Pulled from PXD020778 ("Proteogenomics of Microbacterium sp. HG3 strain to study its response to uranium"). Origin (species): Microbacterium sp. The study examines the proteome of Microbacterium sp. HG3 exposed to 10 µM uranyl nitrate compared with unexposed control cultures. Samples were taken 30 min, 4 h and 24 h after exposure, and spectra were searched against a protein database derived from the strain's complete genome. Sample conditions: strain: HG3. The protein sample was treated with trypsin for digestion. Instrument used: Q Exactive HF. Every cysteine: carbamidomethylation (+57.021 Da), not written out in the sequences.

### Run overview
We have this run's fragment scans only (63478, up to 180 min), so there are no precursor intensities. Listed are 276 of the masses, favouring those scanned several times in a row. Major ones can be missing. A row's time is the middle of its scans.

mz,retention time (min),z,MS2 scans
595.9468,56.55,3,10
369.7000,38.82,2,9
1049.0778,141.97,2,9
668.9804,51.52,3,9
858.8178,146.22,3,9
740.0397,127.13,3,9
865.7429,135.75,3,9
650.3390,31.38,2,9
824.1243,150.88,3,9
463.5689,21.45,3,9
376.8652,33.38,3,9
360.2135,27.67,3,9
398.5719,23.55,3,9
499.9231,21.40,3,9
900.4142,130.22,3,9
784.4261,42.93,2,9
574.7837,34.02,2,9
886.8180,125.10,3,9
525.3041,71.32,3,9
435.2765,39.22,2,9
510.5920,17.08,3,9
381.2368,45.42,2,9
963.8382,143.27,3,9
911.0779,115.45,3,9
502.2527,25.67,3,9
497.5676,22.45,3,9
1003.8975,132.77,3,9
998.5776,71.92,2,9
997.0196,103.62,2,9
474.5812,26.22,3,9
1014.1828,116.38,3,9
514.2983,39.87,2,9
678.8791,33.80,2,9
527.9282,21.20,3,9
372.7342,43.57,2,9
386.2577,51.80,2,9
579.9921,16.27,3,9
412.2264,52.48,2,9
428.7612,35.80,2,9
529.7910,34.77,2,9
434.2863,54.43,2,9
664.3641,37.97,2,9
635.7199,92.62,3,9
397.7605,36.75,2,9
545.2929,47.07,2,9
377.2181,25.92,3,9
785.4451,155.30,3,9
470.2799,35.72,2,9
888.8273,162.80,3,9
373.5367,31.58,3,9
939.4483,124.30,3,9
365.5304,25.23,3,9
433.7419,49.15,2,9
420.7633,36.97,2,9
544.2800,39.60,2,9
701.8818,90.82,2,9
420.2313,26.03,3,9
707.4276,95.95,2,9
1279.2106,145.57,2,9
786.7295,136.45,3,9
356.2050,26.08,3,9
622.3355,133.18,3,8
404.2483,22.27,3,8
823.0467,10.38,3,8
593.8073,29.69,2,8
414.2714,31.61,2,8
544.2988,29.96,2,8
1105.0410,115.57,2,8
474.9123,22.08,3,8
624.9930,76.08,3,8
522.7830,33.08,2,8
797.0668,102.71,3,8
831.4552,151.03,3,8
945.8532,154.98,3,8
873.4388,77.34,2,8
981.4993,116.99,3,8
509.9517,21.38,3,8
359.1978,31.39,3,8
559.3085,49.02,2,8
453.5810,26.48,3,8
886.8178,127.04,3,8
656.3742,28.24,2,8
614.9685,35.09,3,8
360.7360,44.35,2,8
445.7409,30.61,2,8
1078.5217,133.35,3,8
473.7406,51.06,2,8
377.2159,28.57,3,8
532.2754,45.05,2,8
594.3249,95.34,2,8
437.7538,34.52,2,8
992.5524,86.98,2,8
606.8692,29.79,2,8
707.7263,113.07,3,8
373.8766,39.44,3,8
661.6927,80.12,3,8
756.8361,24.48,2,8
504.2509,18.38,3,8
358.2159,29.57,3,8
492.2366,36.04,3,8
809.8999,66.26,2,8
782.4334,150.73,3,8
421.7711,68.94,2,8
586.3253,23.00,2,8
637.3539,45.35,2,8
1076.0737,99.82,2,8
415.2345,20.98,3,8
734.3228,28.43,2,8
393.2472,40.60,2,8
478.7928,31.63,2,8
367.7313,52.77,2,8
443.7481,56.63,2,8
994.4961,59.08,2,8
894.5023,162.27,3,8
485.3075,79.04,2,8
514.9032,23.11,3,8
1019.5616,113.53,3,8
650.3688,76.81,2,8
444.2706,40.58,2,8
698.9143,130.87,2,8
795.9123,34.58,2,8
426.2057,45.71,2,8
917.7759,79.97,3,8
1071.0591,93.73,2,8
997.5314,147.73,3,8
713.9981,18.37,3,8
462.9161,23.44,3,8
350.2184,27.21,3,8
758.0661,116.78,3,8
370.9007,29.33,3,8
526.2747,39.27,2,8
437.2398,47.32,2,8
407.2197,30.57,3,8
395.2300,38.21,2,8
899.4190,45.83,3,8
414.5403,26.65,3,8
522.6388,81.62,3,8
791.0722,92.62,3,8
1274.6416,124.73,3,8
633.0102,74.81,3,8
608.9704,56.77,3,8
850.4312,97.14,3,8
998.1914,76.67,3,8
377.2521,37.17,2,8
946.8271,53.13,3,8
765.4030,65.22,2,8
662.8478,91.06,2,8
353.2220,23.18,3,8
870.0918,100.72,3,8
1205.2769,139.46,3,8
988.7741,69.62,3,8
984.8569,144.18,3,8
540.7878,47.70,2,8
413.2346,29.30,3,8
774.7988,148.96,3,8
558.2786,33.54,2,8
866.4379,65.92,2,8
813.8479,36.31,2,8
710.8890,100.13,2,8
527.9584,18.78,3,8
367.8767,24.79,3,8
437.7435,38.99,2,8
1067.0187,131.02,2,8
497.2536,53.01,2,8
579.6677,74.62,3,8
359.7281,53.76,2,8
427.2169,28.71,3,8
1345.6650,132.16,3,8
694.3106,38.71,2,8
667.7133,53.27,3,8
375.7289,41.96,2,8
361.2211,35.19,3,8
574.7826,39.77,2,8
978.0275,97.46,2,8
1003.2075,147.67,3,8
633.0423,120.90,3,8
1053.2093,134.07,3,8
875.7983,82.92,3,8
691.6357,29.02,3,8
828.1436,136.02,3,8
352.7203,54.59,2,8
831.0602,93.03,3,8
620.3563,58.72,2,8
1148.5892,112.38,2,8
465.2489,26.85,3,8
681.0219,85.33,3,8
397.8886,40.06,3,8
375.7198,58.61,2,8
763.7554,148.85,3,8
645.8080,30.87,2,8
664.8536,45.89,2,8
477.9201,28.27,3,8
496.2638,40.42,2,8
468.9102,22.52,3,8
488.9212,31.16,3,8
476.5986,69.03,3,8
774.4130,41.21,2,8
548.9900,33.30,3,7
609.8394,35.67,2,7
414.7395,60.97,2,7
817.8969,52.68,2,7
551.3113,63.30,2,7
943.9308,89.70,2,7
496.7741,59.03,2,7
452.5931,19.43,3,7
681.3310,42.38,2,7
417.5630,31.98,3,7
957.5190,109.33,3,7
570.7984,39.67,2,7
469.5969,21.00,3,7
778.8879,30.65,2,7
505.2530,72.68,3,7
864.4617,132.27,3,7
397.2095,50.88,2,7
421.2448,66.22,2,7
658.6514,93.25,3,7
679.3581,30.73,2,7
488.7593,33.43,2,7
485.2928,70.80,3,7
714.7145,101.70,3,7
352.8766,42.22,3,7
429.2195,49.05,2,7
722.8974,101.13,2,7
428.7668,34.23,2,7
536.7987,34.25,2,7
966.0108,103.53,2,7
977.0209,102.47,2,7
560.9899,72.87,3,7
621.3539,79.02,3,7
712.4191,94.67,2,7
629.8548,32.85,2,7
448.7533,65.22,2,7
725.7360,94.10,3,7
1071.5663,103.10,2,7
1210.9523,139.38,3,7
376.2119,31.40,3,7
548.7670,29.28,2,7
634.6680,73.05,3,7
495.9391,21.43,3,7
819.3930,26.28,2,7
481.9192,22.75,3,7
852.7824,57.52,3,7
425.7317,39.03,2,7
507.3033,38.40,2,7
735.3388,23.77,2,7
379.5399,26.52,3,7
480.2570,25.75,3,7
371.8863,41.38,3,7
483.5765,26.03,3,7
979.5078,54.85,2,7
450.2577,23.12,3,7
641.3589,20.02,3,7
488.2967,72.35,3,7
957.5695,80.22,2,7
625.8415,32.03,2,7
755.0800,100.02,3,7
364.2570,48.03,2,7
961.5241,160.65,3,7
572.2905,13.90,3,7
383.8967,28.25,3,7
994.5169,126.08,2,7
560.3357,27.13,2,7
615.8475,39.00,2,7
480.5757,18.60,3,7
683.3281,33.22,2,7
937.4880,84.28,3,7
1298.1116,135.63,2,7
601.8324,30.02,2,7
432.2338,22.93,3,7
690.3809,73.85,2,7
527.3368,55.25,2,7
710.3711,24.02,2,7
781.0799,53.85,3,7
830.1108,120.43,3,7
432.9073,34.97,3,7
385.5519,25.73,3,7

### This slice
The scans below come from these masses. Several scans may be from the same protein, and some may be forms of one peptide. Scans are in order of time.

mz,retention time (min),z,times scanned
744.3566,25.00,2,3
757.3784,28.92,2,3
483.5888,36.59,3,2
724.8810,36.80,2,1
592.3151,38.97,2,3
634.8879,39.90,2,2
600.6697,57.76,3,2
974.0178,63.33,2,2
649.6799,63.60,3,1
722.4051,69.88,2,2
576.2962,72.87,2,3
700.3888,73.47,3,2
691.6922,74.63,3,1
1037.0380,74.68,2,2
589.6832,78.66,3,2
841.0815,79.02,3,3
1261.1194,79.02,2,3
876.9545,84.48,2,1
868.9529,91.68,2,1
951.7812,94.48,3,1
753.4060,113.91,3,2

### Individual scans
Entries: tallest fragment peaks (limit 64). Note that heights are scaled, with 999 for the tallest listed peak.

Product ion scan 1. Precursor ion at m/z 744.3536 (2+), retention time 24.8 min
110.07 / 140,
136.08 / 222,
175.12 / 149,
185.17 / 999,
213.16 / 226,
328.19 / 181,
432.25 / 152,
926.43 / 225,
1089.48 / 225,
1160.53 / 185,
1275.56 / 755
Marked peaks: 175.12 is y1, 432.25 is y3, 926.43 is y7, 1089.48 is y8, 1160.53 is y9, 1275.56 is y10, 213.16 is b2, 328.19 is b3, 185.17 is a2, 136.08 is immonium Y
Peptide: IVDAYSEYDEKR
Reliability: firm, 99%
Also possible: none

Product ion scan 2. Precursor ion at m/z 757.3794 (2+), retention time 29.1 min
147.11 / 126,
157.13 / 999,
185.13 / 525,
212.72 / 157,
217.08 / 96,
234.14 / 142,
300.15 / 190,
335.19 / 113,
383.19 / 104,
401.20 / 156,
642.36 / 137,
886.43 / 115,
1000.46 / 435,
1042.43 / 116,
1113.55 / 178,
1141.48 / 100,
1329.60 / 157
Marked peaks: 147.11 is y1, 234.14 is y2, 335.19 is y3, 642.36 is y6, 886.43 is y8, 1000.46 is y9, 1113.55 is y10, 1329.60 is y12, 185.13 is b2, 300.15 is b3, 401.20 is b4, 383.19 is b4-H2O, 157.13 is a2, 217.08 is int(DT)
Peptide: ALDTLNDEGHLTSK
Reliability: firm, 99%
Also possible: none

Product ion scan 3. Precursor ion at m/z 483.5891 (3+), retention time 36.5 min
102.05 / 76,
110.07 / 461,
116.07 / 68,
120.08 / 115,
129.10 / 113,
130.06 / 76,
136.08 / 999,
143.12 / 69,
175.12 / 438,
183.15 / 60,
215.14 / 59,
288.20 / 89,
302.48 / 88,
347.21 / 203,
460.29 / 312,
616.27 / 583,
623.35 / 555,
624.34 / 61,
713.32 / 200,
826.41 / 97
Marked peaks: 175.12 is y1, 347.21 is y3, 460.29 is y4, 623.35 is y5, 616.27 is b5, 713.32 is b6, 826.41 is b7, 215.14 is int(LT), 136.08 is immonium Y
Peptide: TRQDDPLYLTAR
Reliability: firm, 99%
Also possible: none

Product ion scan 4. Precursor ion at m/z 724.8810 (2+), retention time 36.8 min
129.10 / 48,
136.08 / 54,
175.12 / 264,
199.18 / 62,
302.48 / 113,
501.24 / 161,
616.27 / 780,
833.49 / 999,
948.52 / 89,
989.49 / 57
Marked peaks: 175.12 is y1, 833.49 is y7, 948.52 is y8, 501.24 is b4, 616.27 is b5, 989.49 is b8, 136.08 is immonium Y
Peptide: TRQDDPLYLTAR
Reliability: good, 90%
Also possible: none

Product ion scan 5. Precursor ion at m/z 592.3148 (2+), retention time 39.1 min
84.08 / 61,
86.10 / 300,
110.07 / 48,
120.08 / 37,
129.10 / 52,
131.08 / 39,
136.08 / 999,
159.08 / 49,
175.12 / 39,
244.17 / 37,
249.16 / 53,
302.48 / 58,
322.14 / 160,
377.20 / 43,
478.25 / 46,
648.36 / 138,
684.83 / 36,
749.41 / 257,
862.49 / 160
Marked peaks: 377.20 is y3, 478.25 is y4, 648.36 is y6, 749.41 is y7, 862.49 is y8, 159.08 is b2, 322.14 is b3, 129.10 is y1-H2O, 131.08 is a2, 84.08 is immonium K-NH3, 86.10 is immonium L/I, 136.08 is immonium Y
Peptide: TGYITGITTEK
Reliability: firm, 99%
Also possible: none

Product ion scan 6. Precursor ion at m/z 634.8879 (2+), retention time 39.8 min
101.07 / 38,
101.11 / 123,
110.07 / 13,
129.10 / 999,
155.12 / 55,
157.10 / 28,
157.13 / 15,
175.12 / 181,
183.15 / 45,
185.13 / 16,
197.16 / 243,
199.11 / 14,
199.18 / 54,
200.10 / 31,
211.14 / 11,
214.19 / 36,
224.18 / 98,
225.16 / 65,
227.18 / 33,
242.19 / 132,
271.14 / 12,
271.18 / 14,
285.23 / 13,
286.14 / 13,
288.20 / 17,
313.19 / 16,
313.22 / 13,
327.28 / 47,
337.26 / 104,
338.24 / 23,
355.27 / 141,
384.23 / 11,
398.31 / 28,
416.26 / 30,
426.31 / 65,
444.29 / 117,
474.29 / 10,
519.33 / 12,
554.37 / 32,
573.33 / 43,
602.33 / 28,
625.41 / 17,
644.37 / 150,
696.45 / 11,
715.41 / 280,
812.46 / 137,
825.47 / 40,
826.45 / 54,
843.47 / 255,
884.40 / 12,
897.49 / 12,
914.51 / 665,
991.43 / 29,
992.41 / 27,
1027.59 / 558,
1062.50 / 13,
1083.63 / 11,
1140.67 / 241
Marked peaks: 175.12 is y1, 288.20 is y2, 444.29 is y4, 573.33 is y5, 644.37 is y6, 715.41 is y7, 843.47 is y8, 914.51 is y9, 1027.59 is y10, 1140.67 is y11, 242.19 is b2, 355.27 is b3, 426.31 is b4, 554.37 is b5, 625.41 is b6, 271.18 is y2-NH3, 826.45 is y8-NH3, 897.49 is y9-NH3, 224.18 is b2-H2O, 225.16 is b2-NH3, 337.26 is b3-H2O, 338.24 is b3-NH3, 101.11 is a1, 214.19 is a2, 327.28 is a3, 398.31 is a4, 129.10 is int(GV-CO), 157.10 is int(GV), 157.13 is int(IA-CO), 185.13 is int(IA), 199.18 is int(LI-CO), 200.10 is int(AQ), 227.18 is int(LI), 271.14 is int(AQA), 286.14 is int(EGV), 313.19 is int(IAQ), 384.23 is int(IAQA), 101.07 is immonium Q
Peptide: KLIAQAAEGVLR
Reliability: firm, 99%
Also possible: none

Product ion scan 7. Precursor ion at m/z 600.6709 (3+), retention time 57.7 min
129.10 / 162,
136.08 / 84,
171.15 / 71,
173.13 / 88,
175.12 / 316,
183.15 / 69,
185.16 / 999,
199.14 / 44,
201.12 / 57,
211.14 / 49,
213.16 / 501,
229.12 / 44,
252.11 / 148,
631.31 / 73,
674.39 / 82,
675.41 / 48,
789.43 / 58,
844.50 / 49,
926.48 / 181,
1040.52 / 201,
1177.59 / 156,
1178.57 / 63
Marked peaks: 175.12 is y1, 674.39 is y5, 789.43 is y6, 926.48 is y7, 1040.52 is y8, 1177.59 is y9, 213.16 is b2, 185.16 is a2, 173.13 is int(LS-CO), 183.15 is int(PI-CO), 201.12 is int(LS), 211.14 is int(PI), 229.12 is int(DL), 252.11 is int(HN)
Peptide: IVLSPIHNHDLWTVR
Reliability: firm, 99%
Also possible: none

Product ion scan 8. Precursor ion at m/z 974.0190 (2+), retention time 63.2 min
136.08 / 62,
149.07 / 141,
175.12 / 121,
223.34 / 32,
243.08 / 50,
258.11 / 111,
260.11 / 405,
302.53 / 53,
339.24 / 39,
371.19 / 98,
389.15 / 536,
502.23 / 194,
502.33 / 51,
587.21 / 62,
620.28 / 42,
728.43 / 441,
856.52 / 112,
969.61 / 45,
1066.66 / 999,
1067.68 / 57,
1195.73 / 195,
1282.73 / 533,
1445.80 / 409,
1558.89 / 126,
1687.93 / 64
Marked peaks: 175.12 is y1, 502.33 is y4, 728.43 is y6, 856.52 is y7, 969.61 is y8, 1066.66 is y9, 1282.73 is y11, 1445.80 is y12, 1558.89 is y13, 1687.93 is y14, 260.11 is b2, 389.15 is b3, 502.23 is b4, 243.08 is b2-NH3, 258.11 is int(QE), 339.24 is int(PIK), 136.08 is immonium Y
Peptide: MQELYSEPIKPELITR
Reliability: firm, 99%
Also possible: none

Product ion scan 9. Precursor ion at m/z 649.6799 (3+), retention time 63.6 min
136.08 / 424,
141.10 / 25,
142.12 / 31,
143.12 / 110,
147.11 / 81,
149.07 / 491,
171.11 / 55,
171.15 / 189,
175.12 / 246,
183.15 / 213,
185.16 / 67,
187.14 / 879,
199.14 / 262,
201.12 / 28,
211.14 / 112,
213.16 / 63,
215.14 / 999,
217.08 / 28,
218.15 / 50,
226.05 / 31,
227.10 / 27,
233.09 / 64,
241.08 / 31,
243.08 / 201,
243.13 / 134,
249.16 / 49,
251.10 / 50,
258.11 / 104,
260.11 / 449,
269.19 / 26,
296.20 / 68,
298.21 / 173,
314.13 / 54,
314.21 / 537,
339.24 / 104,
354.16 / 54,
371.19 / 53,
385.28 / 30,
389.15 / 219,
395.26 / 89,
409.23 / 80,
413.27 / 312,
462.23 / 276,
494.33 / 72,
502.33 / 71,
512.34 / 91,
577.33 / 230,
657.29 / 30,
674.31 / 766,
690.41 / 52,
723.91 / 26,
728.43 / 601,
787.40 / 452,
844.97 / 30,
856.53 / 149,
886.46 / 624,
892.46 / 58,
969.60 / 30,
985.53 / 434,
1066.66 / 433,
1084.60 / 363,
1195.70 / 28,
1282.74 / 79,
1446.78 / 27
The same neutral mass as scan 8, in a different charge state and at about the same time. The peaks in common include that scan's b3, y1, y4, y6, y7, y8, y9 and y11.
Marked peaks: 175.12 is y1, 502.33 is y4, 728.43 is y6, 856.53 is y7, 969.60 is y8, 1066.66 is y9, 1195.70 is y10, 1282.74 is y11, 260.11 is b2, 389.15 is b3, 243.08 is b2-NH3, 314.13 is int(SEP), 339.24 is int(PIK), 371.19 is int(QEL), 136.08 is immonium Y
Peptide: MQELYSEPIKPELITR
Reliability: firm, 99%
Also possible: none
Probable second peptide in the scan: TIVVVIPDTGER (2+, m/z 649.87): 215.14 is b2, 314.21 is b3, 413.27 is b4, 462.23 is y4, 512.34 is b5, 674.31 is y6, 787.40 is y7, 886.46 is y8, 985.53 is y9, 1084.60 is y10

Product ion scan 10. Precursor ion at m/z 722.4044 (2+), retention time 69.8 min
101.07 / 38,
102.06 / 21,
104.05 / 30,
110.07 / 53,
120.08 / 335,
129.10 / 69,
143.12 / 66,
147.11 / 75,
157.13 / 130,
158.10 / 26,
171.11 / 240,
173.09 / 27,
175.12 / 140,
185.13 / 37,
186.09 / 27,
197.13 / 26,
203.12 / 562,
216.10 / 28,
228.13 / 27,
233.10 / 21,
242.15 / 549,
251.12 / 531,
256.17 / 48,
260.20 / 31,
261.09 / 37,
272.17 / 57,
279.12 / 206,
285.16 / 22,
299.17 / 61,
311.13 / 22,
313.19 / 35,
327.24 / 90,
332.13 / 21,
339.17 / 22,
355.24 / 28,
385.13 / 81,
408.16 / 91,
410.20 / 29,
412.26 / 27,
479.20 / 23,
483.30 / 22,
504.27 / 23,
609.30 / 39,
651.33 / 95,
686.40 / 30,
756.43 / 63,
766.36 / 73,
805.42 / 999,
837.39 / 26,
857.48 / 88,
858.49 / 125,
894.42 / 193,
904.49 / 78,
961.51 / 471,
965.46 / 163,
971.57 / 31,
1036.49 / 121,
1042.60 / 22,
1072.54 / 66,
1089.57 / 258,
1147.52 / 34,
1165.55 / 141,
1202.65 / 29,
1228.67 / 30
Marked peaks: 175.12 is y1, 609.30 is y5, 805.42 is y7, 904.49 is y8, 961.51 is y9, 1089.57 is y10, 1202.65 is y11, 171.11 is b2, 242.15 is b3, 355.24 is b4, 483.30 is b5, 158.10 is y1-NH3, 1072.54 is y10-NH3, 143.12 is a2, 327.24 is a4, 157.13 is int(AL-CO), 185.13 is int(AL), 186.09 is int(QG), 197.13 is int(VP), 256.17 is int(AAL), 285.16 is int(QGV), 299.17 is int(LQG), 313.19 is int(ALQ), 101.07 is immonium Q, 102.06 is immonium E, 120.08 is immonium F
Peptide: VAALQGVPVSAFER
Reliability: firm, 99%
Also possible: none
Probable second peptide in the scan: FMEAAGADFDELK (2+, m/z 722.33): 147.11 is y1, 260.20 is y2, 279.12 is b2, 408.16 is b3, 479.20 is b4, 504.27 is y4, 651.33 is y5, 766.36 is y6, 894.42 is y8, 965.46 is y9, 1036.49 is y10, 1165.55 is y11

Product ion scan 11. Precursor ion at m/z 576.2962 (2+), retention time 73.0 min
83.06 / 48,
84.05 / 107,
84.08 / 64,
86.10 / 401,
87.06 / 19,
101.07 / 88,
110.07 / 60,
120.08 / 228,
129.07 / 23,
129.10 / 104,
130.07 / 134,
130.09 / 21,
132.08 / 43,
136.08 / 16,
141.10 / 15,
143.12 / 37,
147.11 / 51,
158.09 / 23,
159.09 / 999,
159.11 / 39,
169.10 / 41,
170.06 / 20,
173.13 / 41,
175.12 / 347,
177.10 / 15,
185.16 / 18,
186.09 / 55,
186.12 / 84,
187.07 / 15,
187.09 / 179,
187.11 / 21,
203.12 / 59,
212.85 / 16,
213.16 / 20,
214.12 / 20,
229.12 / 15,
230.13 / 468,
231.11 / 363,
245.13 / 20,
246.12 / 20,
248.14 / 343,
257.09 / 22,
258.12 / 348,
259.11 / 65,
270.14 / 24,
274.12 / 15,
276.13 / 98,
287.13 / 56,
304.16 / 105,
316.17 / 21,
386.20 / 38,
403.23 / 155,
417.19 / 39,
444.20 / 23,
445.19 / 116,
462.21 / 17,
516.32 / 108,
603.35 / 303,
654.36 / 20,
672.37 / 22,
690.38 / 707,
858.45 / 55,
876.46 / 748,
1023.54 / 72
Marked peaks: 175.12 is y1, 304.16 is y2, 403.23 is y3, 516.32 is y4, 603.35 is y5, 690.38 is y6, 876.46 is y7, 276.13 is b2, 462.21 is b3, 158.09 is y1-NH3, 287.13 is y2-NH3, 386.20 is y3-NH3, 672.37 is y6-H2O, 858.45 is y7-H2O, 258.12 is b2-H2O, 259.11 is b2-NH3, 444.20 is b3-H2O, 445.19 is b3-NH3, 101.07 is a1, 248.14 is a2, 185.16 is int(LV-CO), 213.16 is int(LV), 229.12 is int(VE), 246.12 is int(WS-CO), 274.12 is int(WS), 84.05 is immonium E-H2O, 86.10 is immonium L/I, 120.08 is immonium F, 159.09 is immonium W
Peptide: QFWSSLVER
Reliability: firm, 99%
Also possible: none

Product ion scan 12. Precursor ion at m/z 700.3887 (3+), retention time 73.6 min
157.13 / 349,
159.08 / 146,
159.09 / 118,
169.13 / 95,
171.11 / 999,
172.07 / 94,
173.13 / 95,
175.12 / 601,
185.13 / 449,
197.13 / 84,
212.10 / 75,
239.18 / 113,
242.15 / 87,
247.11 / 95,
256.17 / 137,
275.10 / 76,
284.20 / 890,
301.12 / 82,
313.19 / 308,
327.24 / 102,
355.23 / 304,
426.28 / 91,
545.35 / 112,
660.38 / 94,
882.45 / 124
Marked peaks: 175.12 is y1, 545.35 is y4, 660.38 is y5, 171.11 is b2, 284.20 is b3, 355.23 is b4, 327.24 is a4, 157.13 is int(LA-CO), 159.08 is int(GT), 185.13 is int(LA), 242.15 is int(AAV), 256.17 is int(LAA)
Peptide: GILAAVDGTLLKGDDDRLTR
Reliability: good, 90%
Also possible: none

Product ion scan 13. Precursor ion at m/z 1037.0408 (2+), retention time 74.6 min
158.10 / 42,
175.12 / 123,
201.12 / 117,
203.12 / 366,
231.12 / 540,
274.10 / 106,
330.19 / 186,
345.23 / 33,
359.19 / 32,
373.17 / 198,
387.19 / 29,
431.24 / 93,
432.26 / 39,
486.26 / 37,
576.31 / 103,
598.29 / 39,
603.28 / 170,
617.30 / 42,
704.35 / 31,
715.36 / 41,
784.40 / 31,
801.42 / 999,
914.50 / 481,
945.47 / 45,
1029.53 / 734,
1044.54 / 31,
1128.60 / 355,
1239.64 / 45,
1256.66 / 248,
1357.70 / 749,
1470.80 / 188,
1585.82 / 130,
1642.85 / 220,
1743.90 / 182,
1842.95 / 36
Marked peaks: 175.12 is y1, 345.23 is y3, 432.26 is y4, 576.31 is y6, 801.42 is y8, 914.50 is y9, 1029.53 is y10, 1128.60 is y11, 1256.66 is y12, 1357.70 is y13, 1470.80 is y14, 1585.82 is y15, 1642.85 is y16, 1743.90 is y17, 1842.95 is y18, 231.12 is b2, 330.19 is b3, 431.24 is b4, 603.28 is b6, 945.47 is b9, 1044.54 is b10, 784.40 is y8-NH3, 1239.64 is y12-NH3, 203.12 is a2, 201.12 is int(VT), 274.10 is int(TGD), 373.17 is int(VTGD), 387.19 is int(TGDI)
Peptide: MVVTGDITQVDLPQGSSGLR
Reliability: firm, 99%
Also possible: none

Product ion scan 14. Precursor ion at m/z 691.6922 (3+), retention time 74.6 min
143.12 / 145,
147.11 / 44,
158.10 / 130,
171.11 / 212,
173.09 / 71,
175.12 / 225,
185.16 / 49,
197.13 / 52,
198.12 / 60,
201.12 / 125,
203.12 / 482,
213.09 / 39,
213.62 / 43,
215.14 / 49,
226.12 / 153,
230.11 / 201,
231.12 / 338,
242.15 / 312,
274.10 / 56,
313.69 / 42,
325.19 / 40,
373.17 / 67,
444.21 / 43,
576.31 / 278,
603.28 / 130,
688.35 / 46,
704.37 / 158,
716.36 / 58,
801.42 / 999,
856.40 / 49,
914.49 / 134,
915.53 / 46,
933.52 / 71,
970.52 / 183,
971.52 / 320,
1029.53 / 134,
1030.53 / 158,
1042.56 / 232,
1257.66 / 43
The same neutral mass as scan 13, in a different charge state and at about the same time. Shared peaks include that scan's b2, b6, y1, y6, y8 and y10.
Marked peaks: 175.12 is y1, 576.31 is y6, 704.37 is y7, 801.42 is y8, 1029.53 is y10, 971.52 is y19++, 231.12 is b2, 603.28 is b6, 716.36 is b7, 203.12 is a2, 143.12 is int(GL-CO), 171.11 is int(GL), 197.13 is int(IT-H2O), 198.12 is int(PQ-CO), 201.12 is int(VT), 215.14 is int(IT), 226.12 is int(PQ), 230.11 is int(TQ), 274.10 is int(TGD), 373.17 is int(VTGD), 444.21 is int(TQVD), 1030.53 is y10 M+1
Peptide: MVVTGDITQVDLPQGSSGLR
Reliability: firm, 99%
Also possible: none

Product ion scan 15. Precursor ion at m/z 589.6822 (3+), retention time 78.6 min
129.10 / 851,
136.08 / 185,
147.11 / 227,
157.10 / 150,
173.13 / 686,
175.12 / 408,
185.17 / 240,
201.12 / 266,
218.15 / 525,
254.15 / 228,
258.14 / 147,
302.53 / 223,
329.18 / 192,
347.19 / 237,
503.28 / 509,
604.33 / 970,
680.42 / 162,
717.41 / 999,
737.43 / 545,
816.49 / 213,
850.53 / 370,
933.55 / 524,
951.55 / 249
Marked peaks: 147.11 is y1, 218.15 is y2, 347.19 is y3, 503.28 is y5, 604.33 is y6, 717.41 is y7, 816.49 is y8, 680.42 is b6, 737.43 is b7, 850.53 is b8, 951.55 is b9, 129.10 is y1-H2O, 201.12 is y2-NH3, 329.18 is y3-H2O, 933.55 is b9-H2O, 185.17 is a2, 157.10 is int(GV), 258.14 is int(TGV)
Peptide: VLRVPDGLTVLTGVEAK
Reliability: firm, 99%
Also possible: none

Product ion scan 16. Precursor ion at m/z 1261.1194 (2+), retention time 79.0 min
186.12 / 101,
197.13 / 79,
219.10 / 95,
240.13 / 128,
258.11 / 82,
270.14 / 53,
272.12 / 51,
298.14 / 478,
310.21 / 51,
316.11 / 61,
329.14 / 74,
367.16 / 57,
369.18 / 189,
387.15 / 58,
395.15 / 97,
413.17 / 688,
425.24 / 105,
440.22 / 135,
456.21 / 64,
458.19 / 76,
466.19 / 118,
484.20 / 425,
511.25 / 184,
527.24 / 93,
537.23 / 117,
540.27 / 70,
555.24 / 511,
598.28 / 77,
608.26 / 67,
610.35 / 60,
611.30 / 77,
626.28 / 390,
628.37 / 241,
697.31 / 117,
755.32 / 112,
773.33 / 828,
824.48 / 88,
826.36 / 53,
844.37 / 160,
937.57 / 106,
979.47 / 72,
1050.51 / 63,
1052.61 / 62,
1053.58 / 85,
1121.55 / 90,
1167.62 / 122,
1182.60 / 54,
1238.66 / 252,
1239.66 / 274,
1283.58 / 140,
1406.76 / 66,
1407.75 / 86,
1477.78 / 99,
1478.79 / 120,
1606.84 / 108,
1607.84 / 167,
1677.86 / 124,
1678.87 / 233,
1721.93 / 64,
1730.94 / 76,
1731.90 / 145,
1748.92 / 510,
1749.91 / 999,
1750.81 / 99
Marked peaks: 219.10 is y2, 773.33 is y8, 844.37 is y9, 1283.58 is y14, 186.12 is b2, 628.37 is b6, 824.48 is b8, 937.57 is b9, 1052.61 is b10, 1167.62 is b11, 1238.66 is b12, 1406.76 is b14, 1477.78 is b15, 1606.84 is b16, 1677.86 is b17, 1748.92 is b18, 272.12 is y3-H2O, 458.19 is y5-H2O, 755.32 is y8-H2O, 826.36 is y9-H2O, 610.35 is b6-H2O, 1731.90 is b18-NH3, 240.13 is int(APA), 258.11 is int(DAA), 298.14 is int(PAE), 310.21 is int(PVL), 316.11 is int(AED), 329.14 is int(DAAA), 413.17 is int(PAED), 425.24 is int(PVLD), 484.20 is int(PAEDA), 511.25 is int(PAAEAA), 540.27 is int(PVLDD), 555.24 is int(PAEDAA), 1239.66 is b12 M+1, 1478.79 is b15 M+1, 1607.84 is b16 M+1, 1678.87 is b17 M+1, 1749.91 is b18 M+1
Peptide: GKLSLEPVLDDAPAAEAAPAEDAAAE
Reliability: firm, 99%
Also possible: none

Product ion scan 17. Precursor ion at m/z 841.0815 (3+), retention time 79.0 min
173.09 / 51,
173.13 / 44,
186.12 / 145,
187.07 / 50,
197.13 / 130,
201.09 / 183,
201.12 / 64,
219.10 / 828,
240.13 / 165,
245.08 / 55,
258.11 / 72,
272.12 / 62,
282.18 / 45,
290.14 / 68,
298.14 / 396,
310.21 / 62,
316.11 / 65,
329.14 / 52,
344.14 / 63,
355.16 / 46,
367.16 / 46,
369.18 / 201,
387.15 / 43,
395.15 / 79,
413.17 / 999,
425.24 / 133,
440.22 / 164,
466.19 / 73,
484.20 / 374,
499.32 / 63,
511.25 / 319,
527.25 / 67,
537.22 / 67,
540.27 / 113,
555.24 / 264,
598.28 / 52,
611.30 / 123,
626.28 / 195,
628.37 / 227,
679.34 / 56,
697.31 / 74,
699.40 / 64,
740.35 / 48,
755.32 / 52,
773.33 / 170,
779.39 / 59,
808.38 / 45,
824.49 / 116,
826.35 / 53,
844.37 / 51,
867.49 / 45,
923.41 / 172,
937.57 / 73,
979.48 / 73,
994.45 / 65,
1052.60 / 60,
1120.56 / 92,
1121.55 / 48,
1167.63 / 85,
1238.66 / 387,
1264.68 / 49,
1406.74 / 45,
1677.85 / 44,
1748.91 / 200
Same neutral mass as scan 16, at another charge and at about the same time. Recurring here: that scan's b10, b11, b12, b14, b18, y2, y8 and y9.
Marked peaks: 219.10 is y2, 290.14 is y3, 773.33 is y8, 844.37 is y9, 186.12 is b2, 499.32 is b5, 628.37 is b6, 824.49 is b8, 937.57 is b9, 1052.60 is b10, 1167.63 is b11, 1238.66 is b12, 1406.74 is b14, 1748.91 is b18, 201.09 is y2-H2O, 272.12 is y3-H2O, 755.32 is y8-H2O, 826.35 is y9-H2O, 282.18 is b3-NH3, 240.13 is int(APA), 258.11 is int(DAA), 298.14 is int(PAE), 310.21 is int(PVL), 316.11 is int(AED), 329.14 is int(DAAA), 344.14 is int(LDD), 355.16 is int(DAPA), 369.18 is int(PAAE), 387.15 is int(AEDA), 413.17 is int(PAED), 425.24 is int(PVLD), 440.22 is int(PAAEA), 484.20 is int(PAEDA), 511.25 is int(PAAEAA), 540.27 is int(PVLDD), 555.24 is int(PAEDAA), 611.30 is int(PVLDDA)
Peptide: GKLSLEPVLDDAPAAEAAPAEDAAAE
Reliability: firm, 99%
Also possible: none

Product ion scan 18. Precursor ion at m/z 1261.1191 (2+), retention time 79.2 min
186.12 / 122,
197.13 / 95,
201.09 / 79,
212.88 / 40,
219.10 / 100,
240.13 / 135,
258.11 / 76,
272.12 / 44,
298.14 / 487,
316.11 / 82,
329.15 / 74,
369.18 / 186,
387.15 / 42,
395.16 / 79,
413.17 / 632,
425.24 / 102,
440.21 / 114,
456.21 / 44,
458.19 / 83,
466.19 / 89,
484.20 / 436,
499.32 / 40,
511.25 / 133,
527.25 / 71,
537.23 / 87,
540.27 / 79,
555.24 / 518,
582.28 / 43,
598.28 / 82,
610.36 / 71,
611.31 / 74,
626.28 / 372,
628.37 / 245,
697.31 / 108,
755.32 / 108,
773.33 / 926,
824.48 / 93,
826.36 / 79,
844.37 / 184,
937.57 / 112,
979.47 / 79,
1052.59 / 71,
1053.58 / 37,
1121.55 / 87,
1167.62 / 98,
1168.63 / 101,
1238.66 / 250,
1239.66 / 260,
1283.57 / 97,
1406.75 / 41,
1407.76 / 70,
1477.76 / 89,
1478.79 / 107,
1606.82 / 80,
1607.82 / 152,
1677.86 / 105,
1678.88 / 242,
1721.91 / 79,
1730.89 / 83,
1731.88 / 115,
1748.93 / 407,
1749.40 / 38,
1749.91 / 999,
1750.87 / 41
The same precursor as scan 16 and at about the same time. The peaks in common include scan 16's b12, b14, b16, b17, y2, y8, y9 and y14.
Marked peaks: 219.10 is y2, 773.33 is y8, 844.37 is y9, 1283.57 is y14, 186.12 is b2, 499.32 is b5, 628.37 is b6, 824.48 is b8, 937.57 is b9, 1052.59 is b10, 1167.62 is b11, 1238.66 is b12, 1406.75 is b14, 1606.82 is b16, 1677.86 is b17, 201.09 is y2-H2O, 272.12 is y3-H2O, 458.19 is y5-H2O, 755.32 is y8-H2O, 826.36 is y9-H2O, 610.36 is b6-H2O, 1730.89 is b18-H2O, 1731.88 is b18-NH3, 240.13 is int(APA), 258.11 is int(DAA), 298.14 is int(PAE), 316.11 is int(AED), 329.15 is int(DAAA), 369.18 is int(PAAE), 387.15 is int(AEDA), 413.17 is int(PAED), 425.24 is int(PVLD), 440.21 is int(PAAEA), 484.20 is int(PAEDA), 511.25 is int(PAAEAA), 540.27 is int(PVLDD), 555.24 is int(PAEDAA), 611.31 is int(PVLDDA), 1168.63 is b11 M+1, 1239.66 is b12 M+1, 1407.76 is b14 M+1, 1607.82 is b16 M+1
Peptide: GKLSLEPVLDDAPAAEAAPAEDAAAE
Reliability: firm, 99%
Also possible: none

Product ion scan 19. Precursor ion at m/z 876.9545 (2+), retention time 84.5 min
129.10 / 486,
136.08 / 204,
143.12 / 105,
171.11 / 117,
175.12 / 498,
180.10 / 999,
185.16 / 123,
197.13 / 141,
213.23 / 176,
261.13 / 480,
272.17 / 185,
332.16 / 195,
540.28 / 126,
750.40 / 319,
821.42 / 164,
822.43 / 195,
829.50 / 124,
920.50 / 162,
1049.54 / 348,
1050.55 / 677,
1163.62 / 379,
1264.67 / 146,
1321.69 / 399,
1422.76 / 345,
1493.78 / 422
Marked peaks: 175.12 is y1, 750.40 is y6, 821.42 is y7, 920.50 is y8, 1049.54 is y9, 261.13 is b2, 332.16 is b3, 197.13 is b2-CH4SO, 136.08 is immonium Y
Peptide: LM(+15.99)ATGTIEVAPLAYMR
Reliability: good, 90%
Also possible: none

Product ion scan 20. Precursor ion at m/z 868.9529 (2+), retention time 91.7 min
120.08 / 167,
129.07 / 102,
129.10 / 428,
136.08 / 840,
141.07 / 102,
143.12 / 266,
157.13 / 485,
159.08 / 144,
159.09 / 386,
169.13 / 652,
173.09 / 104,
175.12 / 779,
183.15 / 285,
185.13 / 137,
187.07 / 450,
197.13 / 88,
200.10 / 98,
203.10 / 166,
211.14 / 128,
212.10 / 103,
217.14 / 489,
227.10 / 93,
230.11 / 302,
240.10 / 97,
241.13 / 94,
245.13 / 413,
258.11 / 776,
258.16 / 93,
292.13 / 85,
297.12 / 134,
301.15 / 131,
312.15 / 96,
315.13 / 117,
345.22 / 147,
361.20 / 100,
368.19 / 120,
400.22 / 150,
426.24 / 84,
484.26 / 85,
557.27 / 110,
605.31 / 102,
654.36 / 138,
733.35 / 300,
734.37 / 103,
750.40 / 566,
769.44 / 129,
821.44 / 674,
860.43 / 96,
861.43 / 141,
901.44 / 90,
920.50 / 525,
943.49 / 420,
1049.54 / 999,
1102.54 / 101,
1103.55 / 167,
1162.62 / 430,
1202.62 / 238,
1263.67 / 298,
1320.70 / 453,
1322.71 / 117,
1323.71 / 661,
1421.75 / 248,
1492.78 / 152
Relative to scan 19, this peptide measures about 16.00 Da lighter. Recurring here: that scan's y1, y6, y7, y8 and y9.
Marked peaks: 175.12 is y1, 750.40 is y6, 821.44 is y7, 920.50 is y8, 1049.54 is y9, 1162.62 is y10, 1263.67 is y11, 1320.70 is y12, 1421.75 is y13, 1492.78 is y14, 245.13 is b2, 557.27 is b6-H2O, 217.14 is a2, 860.43 is prec-NH3++, 141.07 is int(TG-H2O), 157.13 is int(LA-CO), 159.08 is int(TG), 173.09 is int(AT), 183.15 is int(PL-CO), 185.13 is int(LA), 211.14 is int(PL), 212.10 is int(ATG-H2O), 230.11 is int(ATG), 136.08 is immonium Y
Peptide: LMATGTIEVAPLAYMR
Reliability: good, 90%
Also possible: none

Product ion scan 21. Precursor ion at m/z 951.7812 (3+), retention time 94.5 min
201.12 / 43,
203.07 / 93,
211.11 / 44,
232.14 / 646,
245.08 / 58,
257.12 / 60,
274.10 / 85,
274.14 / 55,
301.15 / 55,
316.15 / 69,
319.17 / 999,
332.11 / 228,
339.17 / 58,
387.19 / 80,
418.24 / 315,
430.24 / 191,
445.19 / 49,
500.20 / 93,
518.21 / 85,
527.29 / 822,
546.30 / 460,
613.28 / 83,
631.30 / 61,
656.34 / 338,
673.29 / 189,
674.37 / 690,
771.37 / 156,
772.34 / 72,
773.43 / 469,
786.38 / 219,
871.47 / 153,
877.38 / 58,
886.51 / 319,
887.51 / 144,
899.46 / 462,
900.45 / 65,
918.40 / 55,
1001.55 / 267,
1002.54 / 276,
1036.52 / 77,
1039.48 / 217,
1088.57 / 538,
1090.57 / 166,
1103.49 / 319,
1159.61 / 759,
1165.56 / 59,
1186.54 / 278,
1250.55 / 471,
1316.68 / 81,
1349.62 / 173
Marked peaks: 232.14 is y2, 319.17 is y3, 418.24 is y4, 546.30 is y5, 674.37 is y6, 773.43 is y7, 886.51 is y8, 1001.55 is y9, 1088.57 is y10, 1159.61 is y11, 274.14 is b3, 518.21 is b5, 631.30 is b6, 656.34 is y6-H2O, 1103.49 is y23-NH3++, 500.20 is b5-H2O, 613.28 is b6-H2O, 203.07 is int(SD), 245.08 is int(DE), 257.12 is int(QQ), 274.10 is int(ASD), 316.15 is int(SDL), 332.11 is int(SDE), 387.19 is int(ELGS), 445.19 is int(SDEL)
Peptide: SVSDELGSMATNSDGSGVASDLVQQVSGR
Reliability: good, 90%
Also possible: none

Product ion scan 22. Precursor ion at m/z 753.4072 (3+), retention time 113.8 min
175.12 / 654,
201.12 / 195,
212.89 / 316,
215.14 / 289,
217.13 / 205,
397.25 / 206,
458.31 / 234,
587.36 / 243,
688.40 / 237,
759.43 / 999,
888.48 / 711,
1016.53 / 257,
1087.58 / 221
Marked peaks: 175.12 is y1, 458.31 is y4, 587.36 is y5, 688.40 is y6, 759.43 is y7, 888.48 is y8, 1016.53 is y9, 1087.58 is y10, 215.14 is b2, 397.25 is b4-H2O, 201.12 is int(TV)
Peptide: LTTVVQPFDGLAQEATEALVR
Reliability: good, 90%
Also possible: none

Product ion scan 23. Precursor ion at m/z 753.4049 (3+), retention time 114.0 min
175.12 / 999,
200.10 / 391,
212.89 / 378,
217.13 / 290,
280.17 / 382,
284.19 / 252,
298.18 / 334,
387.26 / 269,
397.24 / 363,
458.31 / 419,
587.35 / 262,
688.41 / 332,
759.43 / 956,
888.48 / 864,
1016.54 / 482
Same precursor as scan 22 and at about the same time. Shared peaks include scan 22's y1, y4, y5, y6, y7, y8 and y9.
Marked peaks: 175.12 is y1, 458.31 is y4, 587.35 is y5, 688.41 is y6, 759.43 is y7, 888.48 is y8, 1016.54 is y9, 298.18 is b3-H2O, 397.24 is b4-H2O, 200.10 is int(AQ)
Peptide: LTTVVQPFDGLAQEATEALVR
Reliability: good, 90%
Also possible: none

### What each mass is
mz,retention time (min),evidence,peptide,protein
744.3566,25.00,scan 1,IVDAYSEYDEKR,PhoH-like protein (A0A4Y4B337)
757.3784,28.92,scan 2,ALDTLNDEGHLTSK,-
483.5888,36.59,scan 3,TRQDDPLYLTAR,-
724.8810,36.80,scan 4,TRQDDPLYLTAR,-
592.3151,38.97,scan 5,TGYITGITTEK,-
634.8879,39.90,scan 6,KLIAQAAEGVLR,-
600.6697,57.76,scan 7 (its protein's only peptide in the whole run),IVLSPIHNHDLWTVR,Zinc-binding dehydrogenase (A0AAJ5SHS9) (rests on one peptide)
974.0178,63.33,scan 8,MQELYSEPIKPELITR,-
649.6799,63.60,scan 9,MQELYSEPIKPELITR,-
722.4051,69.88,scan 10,VAALQGVPVSAFER,-
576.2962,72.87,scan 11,QFWSSLVER,-
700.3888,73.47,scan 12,GILAAVDGTLLKGDDDRLTR,-
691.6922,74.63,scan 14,MVVTGDITQVDLPQGSSGLR,PhoH-like protein (A0A4Y4B337)
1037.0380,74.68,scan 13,MVVTGDITQVDLPQGSSGLR,PhoH-like protein (A0A4Y4B337)
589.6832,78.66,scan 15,VLRVPDGLTVLTGVEAK,-
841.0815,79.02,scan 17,GKLSLEPVLDDAPAAEAAPAEDAAAE,-
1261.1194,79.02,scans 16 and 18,GKLSLEPVLDDAPAAEAAPAEDAAAE,-
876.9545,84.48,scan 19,LM(+15.99)ATGTIEVAPLAYMR,PhoH-like protein (A0A4Y4B337)
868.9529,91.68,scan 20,LMATGTIEVAPLAYMR,PhoH-like protein (A0A4Y4B337)
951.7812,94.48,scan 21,SVSDELGSMATNSDGSGVASDLVQQVSGR,-
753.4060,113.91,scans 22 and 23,LTTVVQPFDGLAQEATEALVR,-

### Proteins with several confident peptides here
- Scans 1, 13, 14, 19 and 20: 3 peptides of PhoH-like protein (F6W70_09560, A0A4Y4B337, Microbacterium maritypicum). These scans cover residues 222-237, 272-291 and 322-333 of its 370 residues.